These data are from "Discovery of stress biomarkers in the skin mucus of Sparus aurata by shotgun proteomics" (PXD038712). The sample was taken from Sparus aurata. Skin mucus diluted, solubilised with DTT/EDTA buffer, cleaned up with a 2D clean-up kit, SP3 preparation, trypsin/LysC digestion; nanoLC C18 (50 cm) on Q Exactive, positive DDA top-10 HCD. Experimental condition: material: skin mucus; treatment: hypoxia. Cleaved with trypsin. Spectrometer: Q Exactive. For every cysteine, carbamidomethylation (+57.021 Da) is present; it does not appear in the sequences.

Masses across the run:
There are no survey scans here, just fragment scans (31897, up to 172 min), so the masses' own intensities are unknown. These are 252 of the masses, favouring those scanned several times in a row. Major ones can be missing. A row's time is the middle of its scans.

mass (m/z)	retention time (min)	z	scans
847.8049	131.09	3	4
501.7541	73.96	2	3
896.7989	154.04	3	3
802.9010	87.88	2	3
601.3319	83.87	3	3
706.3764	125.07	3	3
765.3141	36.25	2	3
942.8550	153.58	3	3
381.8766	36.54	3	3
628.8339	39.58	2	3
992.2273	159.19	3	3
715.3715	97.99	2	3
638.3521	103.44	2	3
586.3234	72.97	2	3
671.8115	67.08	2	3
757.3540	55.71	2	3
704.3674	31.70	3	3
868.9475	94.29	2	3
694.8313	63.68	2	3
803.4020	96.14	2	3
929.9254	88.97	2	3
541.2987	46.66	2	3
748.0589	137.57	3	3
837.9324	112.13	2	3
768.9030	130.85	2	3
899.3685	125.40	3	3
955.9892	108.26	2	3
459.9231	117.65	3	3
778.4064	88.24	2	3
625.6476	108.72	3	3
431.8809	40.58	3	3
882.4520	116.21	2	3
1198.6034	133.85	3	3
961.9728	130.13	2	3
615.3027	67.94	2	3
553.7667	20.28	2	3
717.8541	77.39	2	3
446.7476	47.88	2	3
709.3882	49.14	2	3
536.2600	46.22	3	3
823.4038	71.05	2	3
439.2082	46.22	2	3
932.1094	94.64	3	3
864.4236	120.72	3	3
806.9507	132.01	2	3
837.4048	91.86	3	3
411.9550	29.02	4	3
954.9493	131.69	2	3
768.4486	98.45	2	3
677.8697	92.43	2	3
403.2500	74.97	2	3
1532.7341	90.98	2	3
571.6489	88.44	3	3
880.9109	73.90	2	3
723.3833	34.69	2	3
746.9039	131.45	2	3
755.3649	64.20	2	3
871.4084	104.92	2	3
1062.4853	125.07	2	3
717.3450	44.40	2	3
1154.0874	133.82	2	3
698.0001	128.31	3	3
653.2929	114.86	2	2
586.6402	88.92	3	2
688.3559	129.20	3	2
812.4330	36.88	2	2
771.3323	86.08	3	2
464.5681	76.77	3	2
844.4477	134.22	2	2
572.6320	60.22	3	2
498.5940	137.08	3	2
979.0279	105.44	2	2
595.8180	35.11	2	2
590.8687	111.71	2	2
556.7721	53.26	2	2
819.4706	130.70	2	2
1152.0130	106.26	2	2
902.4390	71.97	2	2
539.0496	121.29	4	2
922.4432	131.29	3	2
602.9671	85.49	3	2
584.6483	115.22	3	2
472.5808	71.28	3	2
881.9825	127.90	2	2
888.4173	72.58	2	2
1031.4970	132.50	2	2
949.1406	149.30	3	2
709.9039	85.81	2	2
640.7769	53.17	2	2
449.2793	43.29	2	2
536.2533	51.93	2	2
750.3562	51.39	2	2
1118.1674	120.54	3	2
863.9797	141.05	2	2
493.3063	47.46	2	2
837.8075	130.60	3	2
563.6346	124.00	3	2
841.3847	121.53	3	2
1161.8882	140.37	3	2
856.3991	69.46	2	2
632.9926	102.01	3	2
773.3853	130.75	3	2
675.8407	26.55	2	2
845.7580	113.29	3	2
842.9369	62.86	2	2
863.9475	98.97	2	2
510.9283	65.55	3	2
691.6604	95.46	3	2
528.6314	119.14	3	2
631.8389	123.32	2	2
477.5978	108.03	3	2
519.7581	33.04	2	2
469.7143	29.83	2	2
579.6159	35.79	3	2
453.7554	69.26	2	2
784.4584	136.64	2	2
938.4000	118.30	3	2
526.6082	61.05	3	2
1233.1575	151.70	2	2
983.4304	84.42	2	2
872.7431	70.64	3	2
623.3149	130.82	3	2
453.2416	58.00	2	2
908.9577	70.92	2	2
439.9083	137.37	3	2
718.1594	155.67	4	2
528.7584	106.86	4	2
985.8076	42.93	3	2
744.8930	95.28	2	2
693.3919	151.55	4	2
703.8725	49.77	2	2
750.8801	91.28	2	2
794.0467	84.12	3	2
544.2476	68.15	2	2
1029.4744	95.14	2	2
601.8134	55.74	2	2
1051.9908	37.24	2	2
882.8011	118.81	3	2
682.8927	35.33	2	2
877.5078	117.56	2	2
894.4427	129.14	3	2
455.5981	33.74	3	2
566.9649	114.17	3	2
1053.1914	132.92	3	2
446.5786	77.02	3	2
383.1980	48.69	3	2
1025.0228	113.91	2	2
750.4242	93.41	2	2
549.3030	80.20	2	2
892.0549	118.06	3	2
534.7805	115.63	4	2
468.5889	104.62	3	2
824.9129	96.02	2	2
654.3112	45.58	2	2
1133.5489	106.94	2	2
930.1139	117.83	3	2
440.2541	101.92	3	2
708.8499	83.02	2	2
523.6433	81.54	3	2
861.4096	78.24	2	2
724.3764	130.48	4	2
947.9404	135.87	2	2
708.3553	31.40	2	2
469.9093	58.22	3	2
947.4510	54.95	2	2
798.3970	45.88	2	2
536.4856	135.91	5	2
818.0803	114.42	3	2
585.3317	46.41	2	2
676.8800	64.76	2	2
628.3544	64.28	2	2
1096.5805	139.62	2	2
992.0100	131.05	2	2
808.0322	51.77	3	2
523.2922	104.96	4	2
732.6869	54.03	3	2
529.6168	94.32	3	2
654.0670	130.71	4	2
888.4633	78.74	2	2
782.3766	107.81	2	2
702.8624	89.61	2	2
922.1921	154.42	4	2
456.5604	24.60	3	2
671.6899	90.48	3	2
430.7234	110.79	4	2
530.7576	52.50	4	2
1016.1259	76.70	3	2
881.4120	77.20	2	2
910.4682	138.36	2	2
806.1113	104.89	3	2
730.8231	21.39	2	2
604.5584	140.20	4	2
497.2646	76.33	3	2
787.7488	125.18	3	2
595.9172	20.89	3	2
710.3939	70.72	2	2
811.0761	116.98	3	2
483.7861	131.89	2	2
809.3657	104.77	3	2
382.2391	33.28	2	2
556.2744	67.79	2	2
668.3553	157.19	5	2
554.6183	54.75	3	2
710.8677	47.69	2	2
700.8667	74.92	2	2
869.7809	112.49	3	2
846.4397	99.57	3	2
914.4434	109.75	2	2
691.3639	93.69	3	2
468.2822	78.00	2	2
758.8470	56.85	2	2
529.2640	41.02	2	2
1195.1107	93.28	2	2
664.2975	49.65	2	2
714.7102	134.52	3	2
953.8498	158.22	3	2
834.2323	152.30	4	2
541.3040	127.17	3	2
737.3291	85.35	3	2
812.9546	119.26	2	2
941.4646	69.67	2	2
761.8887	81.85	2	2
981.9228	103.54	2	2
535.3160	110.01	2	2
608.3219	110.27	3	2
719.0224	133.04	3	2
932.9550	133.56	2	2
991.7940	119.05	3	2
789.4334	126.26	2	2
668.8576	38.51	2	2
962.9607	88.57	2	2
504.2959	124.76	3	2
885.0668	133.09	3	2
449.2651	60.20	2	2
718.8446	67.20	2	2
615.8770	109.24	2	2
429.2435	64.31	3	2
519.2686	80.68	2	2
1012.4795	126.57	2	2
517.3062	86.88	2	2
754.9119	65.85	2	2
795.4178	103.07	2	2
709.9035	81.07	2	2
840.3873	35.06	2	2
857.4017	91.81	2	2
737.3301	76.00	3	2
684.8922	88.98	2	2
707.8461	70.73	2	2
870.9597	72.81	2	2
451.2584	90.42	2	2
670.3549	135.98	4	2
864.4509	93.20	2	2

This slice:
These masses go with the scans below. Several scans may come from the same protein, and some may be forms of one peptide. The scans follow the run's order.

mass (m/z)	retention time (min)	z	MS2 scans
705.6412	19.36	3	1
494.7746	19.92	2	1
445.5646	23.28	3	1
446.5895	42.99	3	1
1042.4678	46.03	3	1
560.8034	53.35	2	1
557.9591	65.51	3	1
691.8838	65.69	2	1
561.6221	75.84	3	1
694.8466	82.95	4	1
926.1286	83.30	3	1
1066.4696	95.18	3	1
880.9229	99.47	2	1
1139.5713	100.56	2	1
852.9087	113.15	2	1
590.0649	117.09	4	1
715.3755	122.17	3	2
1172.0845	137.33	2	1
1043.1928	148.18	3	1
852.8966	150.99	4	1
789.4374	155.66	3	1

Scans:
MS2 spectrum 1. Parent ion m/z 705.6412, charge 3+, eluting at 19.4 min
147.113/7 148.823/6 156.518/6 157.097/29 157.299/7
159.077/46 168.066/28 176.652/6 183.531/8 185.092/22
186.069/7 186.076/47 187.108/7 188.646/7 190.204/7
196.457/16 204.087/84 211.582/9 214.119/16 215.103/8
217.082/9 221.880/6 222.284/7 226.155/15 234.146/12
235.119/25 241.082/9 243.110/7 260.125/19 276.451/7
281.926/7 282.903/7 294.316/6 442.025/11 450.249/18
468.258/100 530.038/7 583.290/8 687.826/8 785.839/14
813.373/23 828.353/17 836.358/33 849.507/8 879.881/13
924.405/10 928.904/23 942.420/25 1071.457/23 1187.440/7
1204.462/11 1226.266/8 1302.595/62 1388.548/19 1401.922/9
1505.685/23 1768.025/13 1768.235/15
Proposed peptide: SATPSPSSSNQEEETDPHSK, 0.99
Fragment assignments:
* 468.258 = y4
* 159.077 = b2
* 836.358 = y15 2+
* 942.420 = y8
* 813.373 = y7
* 1071.457 = y9
* 260.125 = b3
* 450.249 = y4-H2O
* 879.881 = y16 2+
* 234.146 = y2
* 924.405 = y8-H2O
* 583.290 = y5
* 147.113 = y1

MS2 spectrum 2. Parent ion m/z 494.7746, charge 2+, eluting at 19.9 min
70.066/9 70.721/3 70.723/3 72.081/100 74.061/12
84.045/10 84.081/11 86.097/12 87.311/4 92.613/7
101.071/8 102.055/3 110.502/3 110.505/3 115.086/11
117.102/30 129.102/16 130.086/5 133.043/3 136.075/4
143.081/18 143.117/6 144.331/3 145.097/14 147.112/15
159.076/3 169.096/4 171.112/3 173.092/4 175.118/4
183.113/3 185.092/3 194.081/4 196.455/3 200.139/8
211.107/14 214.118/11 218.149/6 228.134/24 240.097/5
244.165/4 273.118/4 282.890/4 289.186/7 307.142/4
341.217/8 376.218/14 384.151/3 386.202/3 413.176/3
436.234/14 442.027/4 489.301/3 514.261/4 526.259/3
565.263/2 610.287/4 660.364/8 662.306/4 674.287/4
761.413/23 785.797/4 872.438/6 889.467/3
Proposed peptide: VQTGNISAAK, 0.99
Fragment assignments:
* 72.081 = imm(V)
* 228.134 = b2
* 761.413 = y8
* 143.081 = int. AA
* 129.102 = y1-H2O
* 147.112 = y1
* 376.218 = y4
* 211.107 = b2-NH3
* 436.234 = y9-H2O 2+
* 86.097 = imm(L/I)
* 74.061 = imm(T)
* 84.081 = imm(K-NH3)
* 115.086 = int. AA-CO
* 84.045 = imm(Q-NH3)
* 101.071 = imm(Q)
* 660.364 = y7
* 200.139 = a2
* 289.186 = y3
* 218.149 = y2
* 872.438 = y9-NH3
* 130.086 = y1-NH3
* 273.118 = int. TGN
* 159.076 = int. TG
* 889.467 = y9
* 386.202 = b4
* 489.301 = y5

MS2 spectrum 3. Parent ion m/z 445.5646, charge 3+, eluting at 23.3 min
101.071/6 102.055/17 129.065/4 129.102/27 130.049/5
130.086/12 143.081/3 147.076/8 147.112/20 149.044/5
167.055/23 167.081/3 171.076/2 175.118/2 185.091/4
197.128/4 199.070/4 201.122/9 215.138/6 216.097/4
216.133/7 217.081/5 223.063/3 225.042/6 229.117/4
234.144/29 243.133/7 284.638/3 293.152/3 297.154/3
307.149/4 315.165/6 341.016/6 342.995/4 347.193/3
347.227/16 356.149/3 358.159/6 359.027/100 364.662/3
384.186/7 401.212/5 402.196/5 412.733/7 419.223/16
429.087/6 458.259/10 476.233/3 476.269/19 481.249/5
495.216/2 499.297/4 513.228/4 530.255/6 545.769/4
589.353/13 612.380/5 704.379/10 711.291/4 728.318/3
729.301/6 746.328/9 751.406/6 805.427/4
Proposed peptide: KGESQTDIEISK, 0.99
Fragment assignments:
* 234.144 = y2
* 129.102 = y1-H2O
* 147.112 = y1
* 476.269 = y4
* 102.055 = imm(E)
* 347.227 = y3
* 589.353 = y5
* 130.086 = y1-NH3
* 704.379 = y6
* 458.259 = y4-H2O
* 746.328 = b7
* 216.133 = y2-H2O
* 384.186 = b4-H2O
* 530.255 = b5
* 729.301 = b7-NH3
* 315.165 = b3
* 358.159 = int. DIE
* 101.071 = imm(Q)
* 402.196 = b4
* 513.228 = b5-NH3
* 805.427 = y7
* 307.149 = b6-H2O 2+
* 728.318 = b7-H2O
* 297.154 = b3-H2O
* 364.662 = b7-H2O 2+

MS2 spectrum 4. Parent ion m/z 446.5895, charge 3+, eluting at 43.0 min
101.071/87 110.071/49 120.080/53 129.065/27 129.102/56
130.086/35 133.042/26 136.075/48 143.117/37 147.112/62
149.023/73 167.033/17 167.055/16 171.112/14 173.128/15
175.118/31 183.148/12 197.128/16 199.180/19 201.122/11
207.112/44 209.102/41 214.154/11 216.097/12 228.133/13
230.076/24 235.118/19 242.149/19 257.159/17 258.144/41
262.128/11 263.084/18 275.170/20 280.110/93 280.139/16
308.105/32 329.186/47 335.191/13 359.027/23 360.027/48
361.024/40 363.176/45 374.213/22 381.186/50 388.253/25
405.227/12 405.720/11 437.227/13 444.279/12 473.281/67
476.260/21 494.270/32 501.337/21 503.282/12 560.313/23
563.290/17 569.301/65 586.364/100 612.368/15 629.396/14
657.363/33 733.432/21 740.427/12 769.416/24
Proposed peptide: HAATLSQQLLQK, 0.99
Fragment assignments:
* 101.071 = imm(Q)
* 147.112 = y1
* 129.102 = y1-H2O
* 381.186 = b4
* 110.071 = imm(H)
* 363.176 = b4-H2O
* 209.102 = b2
* 258.144 = y2-NH3
* 130.086 = y1-NH3
* 494.270 = b5
* 388.253 = y3
* 476.260 = b5-H2O
* 501.337 = y4
* 275.170 = y2
* 563.290 = b6-H2O
* 257.159 = y2-H2O
* 280.139 = b3
* 612.368 = y5-NH3
* 629.396 = y5
* 740.427 = y6-NH3
* 262.128 = b3-H2O

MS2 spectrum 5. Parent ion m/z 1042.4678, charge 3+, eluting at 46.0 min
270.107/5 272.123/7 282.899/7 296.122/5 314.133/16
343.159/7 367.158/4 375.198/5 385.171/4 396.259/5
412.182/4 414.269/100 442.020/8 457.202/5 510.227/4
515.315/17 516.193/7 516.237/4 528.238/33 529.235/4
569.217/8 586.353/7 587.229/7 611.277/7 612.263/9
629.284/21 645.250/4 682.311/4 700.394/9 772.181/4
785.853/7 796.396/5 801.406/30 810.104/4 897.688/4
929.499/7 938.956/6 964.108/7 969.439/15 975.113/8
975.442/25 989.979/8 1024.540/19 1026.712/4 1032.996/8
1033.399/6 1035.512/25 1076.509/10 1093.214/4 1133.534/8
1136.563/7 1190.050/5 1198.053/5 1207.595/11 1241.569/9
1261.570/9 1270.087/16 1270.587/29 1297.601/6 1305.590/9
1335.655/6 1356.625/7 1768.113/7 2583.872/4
Proposed peptide: SDPDTAGSENSSTGVEQQQATPHPSLEAER, 0.99
Fragment assignments:
* 801.406 = y7
* 1270.587 = y24 2+ isotope
* 1035.512 = y9
* 975.442 = y28 3+ isotope
* 314.133 = int. PDT
* 1270.087 = y24 2+
* 1207.595 = y11
* 1076.509 = y20 2+
* 1241.569 = y23 2+
* 1305.590 = y25 2+
* 1261.570 = y24-NH3 2+
* 975.113 = y28 3+
* 1133.534 = y21 2+
* 1032.996 = y19 2+
* 569.217 = b6-H2O
* 587.229 = b6
* 272.123 = a3
* 1136.563 = y10
* 516.193 = b5
* 1335.655 = y12
* 938.956 = y17 2+
* 296.122 = int. PDT-H2O
* 1198.053 = y22 2+
* 375.198 = y3
* 796.396 = y14 2+
* 385.171 = int. PDTA

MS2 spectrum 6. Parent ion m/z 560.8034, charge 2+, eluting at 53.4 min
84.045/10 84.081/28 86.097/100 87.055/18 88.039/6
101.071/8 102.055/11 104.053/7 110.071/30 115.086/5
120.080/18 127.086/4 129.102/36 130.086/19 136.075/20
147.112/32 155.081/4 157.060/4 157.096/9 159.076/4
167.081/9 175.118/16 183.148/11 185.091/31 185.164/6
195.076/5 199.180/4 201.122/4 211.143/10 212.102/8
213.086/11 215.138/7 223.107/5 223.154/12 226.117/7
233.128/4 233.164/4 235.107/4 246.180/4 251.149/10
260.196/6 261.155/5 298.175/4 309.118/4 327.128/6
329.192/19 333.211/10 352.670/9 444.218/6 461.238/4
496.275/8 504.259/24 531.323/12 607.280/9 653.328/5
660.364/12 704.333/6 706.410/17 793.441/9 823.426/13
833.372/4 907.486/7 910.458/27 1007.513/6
Proposed peptide: IPSYKDLER, 0.99
Fragment assignments:
* 86.097 = imm(L/I)
* 84.081 = imm(K-NH3)
* 910.458 = y7
* 504.259 = y8 2+
* 136.075 = imm(Y)
* 175.118 = y1
* 823.426 = y6
* 660.364 = y5
* 102.055 = imm(E)
* 183.148 = a2
* 211.143 = b2
* 84.045 = imm(E-H2O)
* 88.039 = imm(D)
* 1007.513 = y8
* 298.175 = b3
* 461.238 = b4
Likely co-fragmented peptide: DPNSPLYSVK (2+), giving y1 147.112, b2 213.086, y2 246.180, b3 327.128, y3 333.211, y4 496.275, y6 706.410, y7 793.441, y8 907.486

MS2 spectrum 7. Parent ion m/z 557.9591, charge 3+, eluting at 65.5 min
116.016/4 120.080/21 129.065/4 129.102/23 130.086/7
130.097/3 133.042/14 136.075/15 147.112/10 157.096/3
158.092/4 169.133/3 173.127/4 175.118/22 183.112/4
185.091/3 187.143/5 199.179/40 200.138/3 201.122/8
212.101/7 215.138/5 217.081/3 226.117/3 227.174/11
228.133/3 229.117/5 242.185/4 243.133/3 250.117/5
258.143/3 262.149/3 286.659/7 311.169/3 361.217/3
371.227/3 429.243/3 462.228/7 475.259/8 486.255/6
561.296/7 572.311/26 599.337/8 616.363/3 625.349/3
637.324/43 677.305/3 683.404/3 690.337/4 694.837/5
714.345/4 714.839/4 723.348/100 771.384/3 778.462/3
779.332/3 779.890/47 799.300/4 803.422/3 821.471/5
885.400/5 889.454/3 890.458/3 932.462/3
Proposed peptide: ILGDGQRELEVGTER, 0.99
Fragment assignments:
* 723.348 = y13 2+
* 779.890 = y14 2+
* 637.324 = y11 2+
* 199.179 = a2
* 129.102 = int. VG-CO
* 175.118 = y1
* 227.174 = b2
* 201.122 = int. EV-CO
* 561.296 = y5
* 462.228 = y4
* 215.138 = int. EL-CO
* 229.117 = int. EV
* 694.837 = y12 2+
* 714.839 = y13-NH3 2+
* 158.092 = y1-NH3
* 714.345 = y13-H2O 2+
* 690.337 = y6
* 932.462 = y8
* 258.143 = int. VGT
* 771.384 = y14-NH3 2+
* 157.096 = int. VG
* 243.133 = int. EL
* 803.422 = y7

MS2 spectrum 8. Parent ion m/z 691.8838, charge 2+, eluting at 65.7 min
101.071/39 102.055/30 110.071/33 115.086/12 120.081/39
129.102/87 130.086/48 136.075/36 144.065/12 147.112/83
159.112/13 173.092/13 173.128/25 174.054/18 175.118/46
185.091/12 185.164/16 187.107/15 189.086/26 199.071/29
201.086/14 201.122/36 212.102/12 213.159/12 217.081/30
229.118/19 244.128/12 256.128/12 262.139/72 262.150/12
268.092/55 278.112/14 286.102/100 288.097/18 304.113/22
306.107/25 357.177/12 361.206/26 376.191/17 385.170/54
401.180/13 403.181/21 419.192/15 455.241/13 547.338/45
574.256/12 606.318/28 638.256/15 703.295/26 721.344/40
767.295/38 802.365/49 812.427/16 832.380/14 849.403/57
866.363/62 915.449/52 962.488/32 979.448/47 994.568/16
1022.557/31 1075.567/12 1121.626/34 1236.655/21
Proposed peptide: SSDGPVRLPIVDK, 0.99
Fragment assignments:
* 129.102 = y1-H2O
* 147.112 = y1
* 262.139 = y2
* 130.086 = y1-NH3
* 547.338 = y10 2+
* 1121.626 = b11
* 1022.557 = b10
* 361.206 = y3
* 1236.655 = b12
* 812.427 = b8
* 994.568 = a10
* 455.241 = b9 2+
* 244.128 = y2-H2O
Likely co-fragmented peptide: DTSVIVEM[+15.9949]DNSR (2+), giving y1 175.118, b2 217.081, y2 262.150, b3 304.113, y3 376.191, b4 403.181, y5 638.256, y6 767.295, y7 866.363, y8 979.448

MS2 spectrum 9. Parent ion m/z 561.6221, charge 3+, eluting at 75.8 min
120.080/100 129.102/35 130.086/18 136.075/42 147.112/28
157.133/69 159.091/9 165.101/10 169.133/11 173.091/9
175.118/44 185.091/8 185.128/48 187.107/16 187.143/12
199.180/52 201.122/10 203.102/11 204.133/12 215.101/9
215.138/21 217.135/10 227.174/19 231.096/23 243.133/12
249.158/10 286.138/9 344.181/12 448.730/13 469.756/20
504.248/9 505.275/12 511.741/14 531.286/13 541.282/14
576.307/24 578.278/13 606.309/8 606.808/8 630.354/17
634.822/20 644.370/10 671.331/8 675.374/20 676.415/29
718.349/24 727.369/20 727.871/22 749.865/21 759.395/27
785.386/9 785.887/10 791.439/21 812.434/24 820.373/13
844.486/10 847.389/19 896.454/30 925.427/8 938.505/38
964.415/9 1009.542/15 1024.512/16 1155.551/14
Proposed peptide: LATELMQHEVNLER, 0.99
Fragment assignments:
* 157.133 = a2
* 185.128 = b2
* 175.118 = y1
* 896.454 = y7
* 759.395 = y6
* 749.865 = y12 2+
* 634.822 = y10 2+
* 630.354 = y5
* 1024.512 = y8
* 1155.551 = y9
* 531.286 = y4
* 578.278 = y9 2+
* 448.730 = y7 2+
* 344.181 = int. TEL
* 785.887 = y13 2+ isotope
* 504.248 = y8-NH3 2+
* 785.386 = y13 2+
Likely co-fragmented peptide: LAFDIRPYK (2+), giving y1 147.112, y5 676.415, y6 791.439, y7 938.505, y8 1009.542

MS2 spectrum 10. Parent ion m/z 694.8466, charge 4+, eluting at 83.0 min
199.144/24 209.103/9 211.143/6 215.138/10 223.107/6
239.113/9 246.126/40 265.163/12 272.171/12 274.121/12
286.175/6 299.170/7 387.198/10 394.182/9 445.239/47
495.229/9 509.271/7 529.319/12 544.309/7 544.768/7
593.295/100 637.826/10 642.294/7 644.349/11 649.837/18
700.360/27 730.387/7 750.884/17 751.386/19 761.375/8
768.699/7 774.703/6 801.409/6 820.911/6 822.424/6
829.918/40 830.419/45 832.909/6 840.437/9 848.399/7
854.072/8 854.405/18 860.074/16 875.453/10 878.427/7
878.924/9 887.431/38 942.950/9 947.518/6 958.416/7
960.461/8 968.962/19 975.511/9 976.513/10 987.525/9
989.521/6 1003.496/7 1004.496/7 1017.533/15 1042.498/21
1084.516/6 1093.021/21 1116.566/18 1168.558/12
Proposed peptide: VVNAAHTFYN[+0.9840]GTTTLPISDEDRTPR, 0.98
Fragment assignments:
* 593.295 = y10 2+
* 830.419 = y15 2+ isotope
* 829.918 = y15 2+
* 887.431 = y16 2+
* 700.360 = y12 2+
* 199.144 = b2
* 1042.498 = y18 2+
* 1093.021 = y19 2+
* 968.962 = y17 2+
* 751.386 = y13 2+ isotope
* 649.837 = y11 2+
* 750.884 = y13 2+
* 860.074 = y23 3+
* 529.319 = y4
* 1168.558 = y10-NH3
* 265.163 = y4 2+
* 272.171 = y2
* 644.349 = y5
* 387.198 = y6 2+
* 215.138 = int. TL
* 209.103 = int. AH
* 878.924 = y16-NH3 2+
* 239.113 = int. HT
* 840.437 = b8
* 394.182 = int. NAAH
* 544.768 = y9 2+
* 1004.496 = b9 isotope
* 1003.496 = b9
* 878.427 = y16-H2O 2+
* 958.416 = y8-NH3
* 1084.516 = y19-NH3 2+
* 211.143 = int. LP
* 801.409 = y14 2+
* 822.424 = b8-H2O
* 820.911 = y15-H2O 2+
* 774.703 = y20 3+

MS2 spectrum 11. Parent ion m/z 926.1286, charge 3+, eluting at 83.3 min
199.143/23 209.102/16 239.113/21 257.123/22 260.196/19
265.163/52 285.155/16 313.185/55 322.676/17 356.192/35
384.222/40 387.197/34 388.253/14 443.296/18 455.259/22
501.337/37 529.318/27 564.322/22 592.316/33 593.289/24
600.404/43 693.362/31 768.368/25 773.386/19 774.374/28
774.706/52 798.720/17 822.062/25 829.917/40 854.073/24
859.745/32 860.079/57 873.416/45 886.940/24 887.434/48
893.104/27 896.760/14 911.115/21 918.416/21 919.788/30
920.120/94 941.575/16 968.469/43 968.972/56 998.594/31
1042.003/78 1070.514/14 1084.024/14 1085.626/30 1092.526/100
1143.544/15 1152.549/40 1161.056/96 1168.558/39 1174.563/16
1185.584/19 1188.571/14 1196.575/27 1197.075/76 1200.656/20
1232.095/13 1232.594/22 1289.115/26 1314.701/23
Proposed peptide: VVNAAHTFYNGTTTLPISDEDRTPR picked at isotope +1, 0.99
Fragment assignments:
* 1092.526 = y19 2+
* 1161.056 = y20 2+
* 920.120 = precursor-NH3 3+
* 1042.003 = y18 2+
* 1197.075 = y21 2+ isotope
* 860.079 = y23 3+ isotope
* 968.972 = y17 2+ isotope
* 313.185 = b3
* 265.163 = y4 2+
* 887.434 = y16 2+ isotope
* 968.469 = y17 2+
* 1152.549 = y20-NH3 2+
* 384.222 = b4
* 829.917 = y15 2+
* 1168.558 = y10-NH3
* 356.192 = y3-NH3
* 387.197 = y6 2+
* 592.316 = b6
* 859.745 = y23 3+
* 693.362 = b7
* 919.788 = precursor-H2O 3+
* 1196.575 = y21 2+
* 529.318 = y4
* 1289.115 = y23 2+
* 593.289 = y10 2+
* 886.940 = y16 2+
* 199.143 = b2
* 564.322 = a6
* 257.123 = int. NAA
* 1232.594 = y22 2+ isotope
* 455.259 = b5
* 239.113 = int. HT
* 1185.584 = y10
* 773.386 = y6
* 322.676 = y5 2+
* 209.102 = int. AH
* 1174.563 = b11
* 285.155 = int. VNA
* 1070.514 = y9-H2O
* 1232.095 = y22 2+

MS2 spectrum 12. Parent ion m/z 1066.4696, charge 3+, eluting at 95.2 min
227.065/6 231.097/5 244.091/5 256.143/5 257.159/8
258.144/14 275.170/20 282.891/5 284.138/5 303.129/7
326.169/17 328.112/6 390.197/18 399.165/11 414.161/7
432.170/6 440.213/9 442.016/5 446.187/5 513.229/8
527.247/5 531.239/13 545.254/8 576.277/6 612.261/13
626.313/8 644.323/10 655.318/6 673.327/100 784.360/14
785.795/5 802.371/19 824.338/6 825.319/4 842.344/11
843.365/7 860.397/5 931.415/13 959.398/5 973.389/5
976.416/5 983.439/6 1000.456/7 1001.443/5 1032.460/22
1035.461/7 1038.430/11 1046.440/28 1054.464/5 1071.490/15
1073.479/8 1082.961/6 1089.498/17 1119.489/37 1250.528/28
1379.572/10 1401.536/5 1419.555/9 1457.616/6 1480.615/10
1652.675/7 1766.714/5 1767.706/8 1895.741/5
Proposed peptide: ISNTEVSESAAP[+15.9949]VENGDTEMSTEEPWDQK picked at isotope +1, 0.99
Fragment assignments:
* 673.327 = y5
* 1119.489 = y9
* 1250.528 = y10
* 1032.460 = y8
* 275.170 = y2
* 802.371 = y6
* 390.197 = y3
* 1089.498 = b11
* 1071.490 = b11-H2O
* 258.144 = y2-NH3
* 784.360 = y6-H2O
* 931.415 = y7
* 399.165 = int. PWD
* 1480.615 = y12
* 644.323 = b6
* 1379.572 = y11
* 545.254 = b5
* 257.159 = y2-H2O
* 1767.706 = y15 isotope
* 626.313 = b6-H2O
* 513.229 = int. P[+15.9949]VENG
* 843.365 = b8-NH3
* 1000.456 = b10-H2O
* 303.129 = int. SNT
* 1652.675 = y14
* 576.277 = y4
* 432.170 = int. SNTE
* 655.318 = y5-H2O
* 231.097 = int. TE
* 860.397 = b8
* 256.143 = int. PW-CO
* 1895.741 = y16
* 1766.714 = y15
* 1001.443 = b10-NH3
* 527.247 = b5-H2O
* 244.091 = int. EN
* 284.138 = int. PW

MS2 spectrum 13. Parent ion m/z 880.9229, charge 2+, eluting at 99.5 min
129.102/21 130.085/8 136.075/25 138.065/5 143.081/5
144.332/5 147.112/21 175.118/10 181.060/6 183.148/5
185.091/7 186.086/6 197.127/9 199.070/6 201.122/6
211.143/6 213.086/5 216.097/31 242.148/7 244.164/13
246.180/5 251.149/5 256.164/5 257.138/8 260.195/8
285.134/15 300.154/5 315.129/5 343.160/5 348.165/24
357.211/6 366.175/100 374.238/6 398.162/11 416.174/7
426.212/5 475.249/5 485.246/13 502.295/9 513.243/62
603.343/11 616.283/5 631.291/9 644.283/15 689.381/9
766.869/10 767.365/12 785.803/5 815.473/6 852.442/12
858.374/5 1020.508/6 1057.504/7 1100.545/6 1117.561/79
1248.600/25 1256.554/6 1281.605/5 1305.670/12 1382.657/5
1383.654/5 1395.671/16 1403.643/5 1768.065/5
Proposed peptide: DIHFMPCSGLTGANLK, 0.99
Fragment assignments:
* 366.175 = b3
* 1117.561 = y11
* 513.243 = b4
* 1248.600 = y12
* 348.165 = b3-H2O
* 147.112 = y1
* 129.102 = y1-H2O
* 1395.671 = y13
* 644.283 = b5
* 285.134 = int. HF
* 485.246 = a4
* 767.365 = y14 2+ isotope
* 603.343 = y6
* 766.869 = y14 2+
* 502.295 = y5
* 257.138 = int. HF-CO
* 260.195 = y2
* 130.085 = y1-NH3
* 416.174 = int. HFM
* 201.122 = a2
* 357.211 = y3-NH3
* 186.086 = int. AN
* 1020.508 = y10
* 374.238 = y3
* 251.149 = int. IH

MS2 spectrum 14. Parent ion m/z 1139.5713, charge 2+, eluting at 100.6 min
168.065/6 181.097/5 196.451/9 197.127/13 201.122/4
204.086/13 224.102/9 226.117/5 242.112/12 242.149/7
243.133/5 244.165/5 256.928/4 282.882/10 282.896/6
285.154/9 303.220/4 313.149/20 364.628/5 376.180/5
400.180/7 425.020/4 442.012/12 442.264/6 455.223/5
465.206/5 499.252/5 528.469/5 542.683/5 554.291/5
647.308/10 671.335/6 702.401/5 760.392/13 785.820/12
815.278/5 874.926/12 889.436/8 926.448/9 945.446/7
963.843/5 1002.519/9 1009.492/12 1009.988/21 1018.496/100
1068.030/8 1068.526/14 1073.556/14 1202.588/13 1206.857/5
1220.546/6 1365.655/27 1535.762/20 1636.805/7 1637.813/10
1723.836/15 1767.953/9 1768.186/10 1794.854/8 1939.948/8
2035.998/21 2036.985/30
Proposed peptide: no peptide assigned

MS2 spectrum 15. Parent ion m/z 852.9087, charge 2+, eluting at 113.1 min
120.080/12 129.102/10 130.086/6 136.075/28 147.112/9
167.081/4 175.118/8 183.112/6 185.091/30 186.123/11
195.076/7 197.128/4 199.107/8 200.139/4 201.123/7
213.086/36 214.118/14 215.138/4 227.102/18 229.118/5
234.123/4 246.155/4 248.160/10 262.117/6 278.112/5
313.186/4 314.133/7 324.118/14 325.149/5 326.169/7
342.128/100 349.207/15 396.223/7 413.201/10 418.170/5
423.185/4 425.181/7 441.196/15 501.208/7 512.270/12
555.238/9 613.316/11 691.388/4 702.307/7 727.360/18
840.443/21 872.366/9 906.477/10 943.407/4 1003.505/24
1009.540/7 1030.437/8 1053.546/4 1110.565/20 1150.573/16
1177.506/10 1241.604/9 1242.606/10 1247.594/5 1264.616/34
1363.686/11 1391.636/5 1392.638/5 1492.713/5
Proposed peptide: DPEVNFYLNTYTTK, 0.99
Fragment assignments:
* 342.128 = b3
* 213.086 = b2
* 1264.616 = y10
* 185.091 = a2
* 136.075 = imm(Y)
* 1003.505 = y8
* 840.443 = y7
* 227.102 = int. PE
* 727.360 = y6
* 1150.573 = y9
* 441.196 = b4
* 349.207 = y3
* 324.118 = b3-H2O
* 214.118 = int. VN
* 120.080 = imm(F)
* 512.270 = y4
* 1363.686 = y11
* 613.316 = y5
* 186.123 = int. VN-CO
* 248.160 = y2
* 129.102 = y1-H2O
* 413.201 = a4
* 555.238 = b5
* 147.112 = y1
* 199.107 = int. PE-CO
* 326.169 = int. PEV
* 201.123 = int. EV-CO
* 314.133 = a3
* 195.076 = b2-H2O
* 425.181 = int. NFY
* 702.307 = b6
* 262.117 = int. NF
* 130.086 = y1-NH3
* 1247.594 = y10-NH3
* 229.118 = int. EV
* 1492.713 = y12
* 234.123 = int. NF-CO
* 423.185 = b4-H2O

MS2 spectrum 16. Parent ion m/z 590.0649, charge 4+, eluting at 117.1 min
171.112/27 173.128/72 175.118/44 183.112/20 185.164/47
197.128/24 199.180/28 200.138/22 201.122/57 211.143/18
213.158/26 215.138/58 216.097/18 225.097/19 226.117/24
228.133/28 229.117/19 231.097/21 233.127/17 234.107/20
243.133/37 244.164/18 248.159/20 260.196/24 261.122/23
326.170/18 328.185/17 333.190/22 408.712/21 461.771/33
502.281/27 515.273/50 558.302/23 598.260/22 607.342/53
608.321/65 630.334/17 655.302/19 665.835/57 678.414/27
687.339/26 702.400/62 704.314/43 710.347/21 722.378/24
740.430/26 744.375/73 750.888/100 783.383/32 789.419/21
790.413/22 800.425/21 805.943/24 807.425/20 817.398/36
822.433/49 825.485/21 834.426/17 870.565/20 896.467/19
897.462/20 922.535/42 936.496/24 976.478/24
Proposed peptide: RPFTQNLGLDSVGIELDNRGR, 0.99
Fragment assignments:
* 750.888 = y14 2+
* 744.375 = b6
* 608.321 = y11 2+
* 665.835 = y12 2+
* 515.273 = y9 2+
* 175.118 = y1
* 722.378 = y13 2+
* 807.425 = y15 2+
* 897.462 = b8-NH3
* 896.467 = b8-H2O
* 630.334 = b5

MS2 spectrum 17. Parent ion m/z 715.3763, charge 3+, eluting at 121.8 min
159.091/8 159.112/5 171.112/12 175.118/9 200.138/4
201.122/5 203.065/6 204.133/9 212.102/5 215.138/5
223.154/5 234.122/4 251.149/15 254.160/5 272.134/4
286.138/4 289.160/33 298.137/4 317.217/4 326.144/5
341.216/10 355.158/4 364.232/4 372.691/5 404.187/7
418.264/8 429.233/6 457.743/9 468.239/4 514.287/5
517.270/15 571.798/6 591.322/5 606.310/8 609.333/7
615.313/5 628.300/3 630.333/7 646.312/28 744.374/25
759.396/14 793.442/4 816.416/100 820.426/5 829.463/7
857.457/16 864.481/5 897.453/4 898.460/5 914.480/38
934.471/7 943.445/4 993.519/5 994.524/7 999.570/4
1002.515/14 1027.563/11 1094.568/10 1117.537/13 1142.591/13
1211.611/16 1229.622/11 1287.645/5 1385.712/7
Relative to scan 16, this peptide measures about 213.12 Da lighter. Recurring here: that scan's b5, b6 and y1.
Proposed peptide: RPFTQNLGLDSVGIELDNR, 0.99
Fragment assignments:
* 816.416 = y7
* 914.480 = b8
* 289.160 = y2
* 646.312 = y5
* 744.374 = b6
* 857.457 = b7
* 1211.611 = b11-H2O
* 517.270 = y4
* 759.396 = y6
* 1002.515 = y9
* 1142.591 = b10
* 1117.537 = y10
* 171.112 = int. LG
* 1027.563 = b9
* 1229.622 = b11
* 175.118 = y1
* 457.743 = b8 2+
* 606.310 = b11-H2O 2+
* 630.333 = b5
* 404.187 = y3
* 1385.712 = b13
* 829.463 = a7
* 203.065 = int. DS
* 429.233 = b7 2+
* 571.798 = b10 2+
* 1287.645 = y12
* 514.287 = b9 2+
* 372.691 = b6 2+
* 615.313 = b11 2+
* 898.460 = y8-NH3
* 254.160 = b2
* 897.453 = b8-NH3
* 999.570 = a9
* 286.138 = int. GLD
* 272.134 = y2-NH3
* 628.300 = y5-H2O

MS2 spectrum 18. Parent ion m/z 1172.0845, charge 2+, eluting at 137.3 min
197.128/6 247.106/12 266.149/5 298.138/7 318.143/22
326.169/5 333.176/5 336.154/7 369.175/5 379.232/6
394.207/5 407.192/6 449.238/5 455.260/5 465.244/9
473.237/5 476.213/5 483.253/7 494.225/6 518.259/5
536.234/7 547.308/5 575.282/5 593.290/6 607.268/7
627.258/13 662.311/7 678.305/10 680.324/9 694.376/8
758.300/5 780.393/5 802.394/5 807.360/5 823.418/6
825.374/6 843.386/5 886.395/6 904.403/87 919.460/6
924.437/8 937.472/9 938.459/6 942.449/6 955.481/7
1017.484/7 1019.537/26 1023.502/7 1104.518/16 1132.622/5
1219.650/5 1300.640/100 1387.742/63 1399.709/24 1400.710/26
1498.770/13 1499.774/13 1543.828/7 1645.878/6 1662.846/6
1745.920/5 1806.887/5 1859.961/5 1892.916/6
Proposed peptide: none found
Seems to contain ions of: YTALSGSYVVPVSIPEAAEEMK (2+), giving b3 336.154, b4 449.238, y4 536.234, b6 593.290, b7 680.324, y7 807.360, b8 843.386, y8 904.403, y10 1104.518, y12 1300.640, y13 1399.709

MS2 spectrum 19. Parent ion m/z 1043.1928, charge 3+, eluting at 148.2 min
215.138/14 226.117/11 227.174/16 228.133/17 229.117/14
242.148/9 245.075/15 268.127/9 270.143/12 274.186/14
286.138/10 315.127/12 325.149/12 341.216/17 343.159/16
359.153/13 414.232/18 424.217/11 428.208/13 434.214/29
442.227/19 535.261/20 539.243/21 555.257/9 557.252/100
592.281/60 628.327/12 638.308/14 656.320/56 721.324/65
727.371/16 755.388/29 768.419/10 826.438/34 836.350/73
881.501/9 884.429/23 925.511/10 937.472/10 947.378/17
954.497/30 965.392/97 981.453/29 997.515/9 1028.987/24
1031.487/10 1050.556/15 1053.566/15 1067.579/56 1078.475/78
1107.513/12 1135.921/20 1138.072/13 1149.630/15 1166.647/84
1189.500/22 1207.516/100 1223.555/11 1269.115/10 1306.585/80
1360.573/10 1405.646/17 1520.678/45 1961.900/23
Proposed peptide: WLGEQLVQLVPTSGVDVVELEDEGTCVR, 0.99
Fragment assignments:
* 557.252 = int. PTSGVD
* 1207.516 = y10
* 965.392 = y8
* 1166.647 = b10
* 1306.585 = y11
* 1078.475 = y9
* 836.350 = y7
* 721.324 = y6
* 592.281 = y5
* 1067.579 = b9
* 1520.678 = y13
* 826.438 = b7
* 954.497 = b8
* 434.214 = y3
* 981.453 = y18 2+
* 1961.900 = y18
* 1189.500 = y10-H2O
* 535.261 = y4
* 442.227 = int. PTSGV
* 228.133 = int. VQ
* 1405.646 = y12
* 947.378 = y8-H2O
* 341.216 = int. QLV
* 727.371 = b6
* 343.159 = int. PTSG
* 245.075 = int. ED
* 1050.556 = b9-NH3
* 1149.630 = b10-NH3
* 274.186 = y2
* 229.117 = int. VE
* 359.153 = int. SGVD
* 428.208 = int. LGEQ
* 315.127 = int. GEQ
* 286.138 = int. PTS
* 937.472 = b8-NH3
* 242.148 = int. QL
* 268.127 = int. PTS-H2O

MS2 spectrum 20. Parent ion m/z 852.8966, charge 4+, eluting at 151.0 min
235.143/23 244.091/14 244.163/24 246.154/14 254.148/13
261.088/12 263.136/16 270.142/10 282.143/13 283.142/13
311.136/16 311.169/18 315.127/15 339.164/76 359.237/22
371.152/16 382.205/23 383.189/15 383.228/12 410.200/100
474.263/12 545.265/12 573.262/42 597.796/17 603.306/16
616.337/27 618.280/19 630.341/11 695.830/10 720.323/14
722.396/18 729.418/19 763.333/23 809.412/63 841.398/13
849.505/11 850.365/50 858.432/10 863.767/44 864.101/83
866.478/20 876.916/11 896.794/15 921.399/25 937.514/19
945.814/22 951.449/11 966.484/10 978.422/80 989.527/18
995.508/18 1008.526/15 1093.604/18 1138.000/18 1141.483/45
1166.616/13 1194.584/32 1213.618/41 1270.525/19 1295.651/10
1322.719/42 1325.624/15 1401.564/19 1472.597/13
Proposed peptide: MLGAHIVGTGAGEMINEAALAMEYGASCEDIAR, 0.99
Fragment assignments:
* 978.422 = y9
* 850.365 = y7
* 1141.483 = y10
* 1194.584 = b13
* 921.399 = y8
* 763.333 = y6
* 359.237 = y3
* 1270.525 = y11
* 1401.564 = y12
* 722.396 = b7
* 597.796 = b13 2+
* 603.306 = y5
* 1325.624 = b14
* 315.127 = int. NEA
* 1008.526 = b11
* 246.154 = y2
* 1472.597 = y13
* 841.398 = b17 2+
* 474.263 = y4
* 876.916 = b18 2+

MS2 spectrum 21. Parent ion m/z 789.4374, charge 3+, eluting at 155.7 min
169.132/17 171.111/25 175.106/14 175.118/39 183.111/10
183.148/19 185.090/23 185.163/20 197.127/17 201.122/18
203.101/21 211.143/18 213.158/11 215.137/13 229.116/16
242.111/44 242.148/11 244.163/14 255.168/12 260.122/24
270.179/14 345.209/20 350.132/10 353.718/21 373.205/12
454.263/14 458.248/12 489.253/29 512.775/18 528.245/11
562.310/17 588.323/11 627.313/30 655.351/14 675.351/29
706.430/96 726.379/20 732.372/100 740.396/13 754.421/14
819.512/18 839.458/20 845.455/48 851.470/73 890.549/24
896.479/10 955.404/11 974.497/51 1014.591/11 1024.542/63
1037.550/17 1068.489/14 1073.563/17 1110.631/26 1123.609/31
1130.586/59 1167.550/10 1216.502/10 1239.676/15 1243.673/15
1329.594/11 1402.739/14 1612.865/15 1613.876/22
Proposed peptide: VPGEMIVIGAGVIGVELGSVWQR, 0.99
Fragment assignments:
* 732.372 = y6
* 1024.542 = b11
* 1130.586 = y10
* 974.497 = y8
* 845.455 = y7
* 175.118 = y1
* 1123.609 = b12
* 627.313 = b6
* 489.253 = y3
* 675.351 = y5
* 171.111 = int. IG
* 726.379 = b7
* 185.163 = int. IV-CO
* 839.458 = b8
* 201.122 = int. VE-CO
* 197.127 = b2
* 1073.563 = y9
* 169.132 = a2
* 229.116 = int. VE
* 1243.673 = y11
* 270.179 = int. VIG
* 213.158 = int. IV
* 242.148 = int. IGA
* 528.245 = int. PGEMI
* 588.323 = y4
* 896.479 = b9
Likely co-fragmented peptide: TTGIVLDSGDGVSHTVPIYEGYALPHAILR (4+), giving b2 203.101, b3 260.122, b4 373.205, y6 706.430, y7 819.512, y8 890.549, y10 1110.631, y11 1239.676, y12 1402.739, y14 1612.865

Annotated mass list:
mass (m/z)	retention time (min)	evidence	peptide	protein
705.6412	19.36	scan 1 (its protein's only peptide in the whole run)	SATPSPSSSNQEEETDPHSK	TOX2 (rests on one peptide)
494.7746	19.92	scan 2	VQTGNISAAK	CCT3
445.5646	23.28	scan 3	KGESQTDIEISK	CCT3
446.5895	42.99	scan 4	HAATLSQQLLQK	PDXDC1
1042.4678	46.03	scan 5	SDPDTAGSENSSTGVEQQQATPHPSLEAER	GCC1
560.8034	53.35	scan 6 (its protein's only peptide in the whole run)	IPSYKDLER	SLC6A19 (rests on one peptide)
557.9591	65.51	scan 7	ILGDGQRELEVGTER	PDXDC1
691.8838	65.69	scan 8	SSDGPVRLPIVDK	gspt1l
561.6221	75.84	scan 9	LATELMQHEVNLER	arhgap17b
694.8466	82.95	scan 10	VVNAAHTFYN[+0.9840]GTTTLPISDEDRTPR	GMPS
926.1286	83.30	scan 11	VVNAAHTFYNGTTTLPISDEDRTPR picked at isotope +1	GMPS
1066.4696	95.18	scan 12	ISNTEVSESAAP[+15.9949]VENGDTEMSTEEPWDQK picked at isotope +1	gspt1l
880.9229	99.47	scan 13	DIHFMPCSGLTGANLK	gspt1l
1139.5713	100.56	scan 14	not assigned	-
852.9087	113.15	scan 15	DPEVNFYLNTYTTK	COL6A3
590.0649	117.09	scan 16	RPFTQNLGLDSVGIELDNRGR	DLD
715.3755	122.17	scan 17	RPFTQNLGLDSVGIELDNR	DLD
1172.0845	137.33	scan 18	not assigned	-
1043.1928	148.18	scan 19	WLGEQLVQLVPTSGVDVVELEDEGTCVR	PDXDC1
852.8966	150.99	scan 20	MLGAHIVGTGAGEMINEAALAMEYGASCEDIAR	DLD
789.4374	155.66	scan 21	VPGEMIVIGAGVIGVELGSVWQR	DLD

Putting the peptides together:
- Scans 2 and 3: 2 peptides of T-complex protein 1 subunit gamma (CCT3, A0A671URF2). These scans cover residues 21-30 and 248-259 of its 540 residues.
- Scans 4, 7 and 19: 3 peptides of Pyridoxal-dependent decarboxylase domain-containing protein 1 (PDXDC1, A0A671V460). These scans cover residues 19-33, 355-366 and 420-447 of its 785 residues.
- Scans 8, 12 and 13: 3 peptides of G1 to S phase transition 1, like (gspt1l, A0A671V5N6). These scans cover residues 70-98, 332-347 and 374-386 of its 576 residues.
- Scans 16, 17, 20 and 21: 4 peptides of Dihydrolipoyl dehydrogenase (DLD, A0A671UEK6). These scans cover residues 211-233, 315-335 and 449-481 of its 508 residues.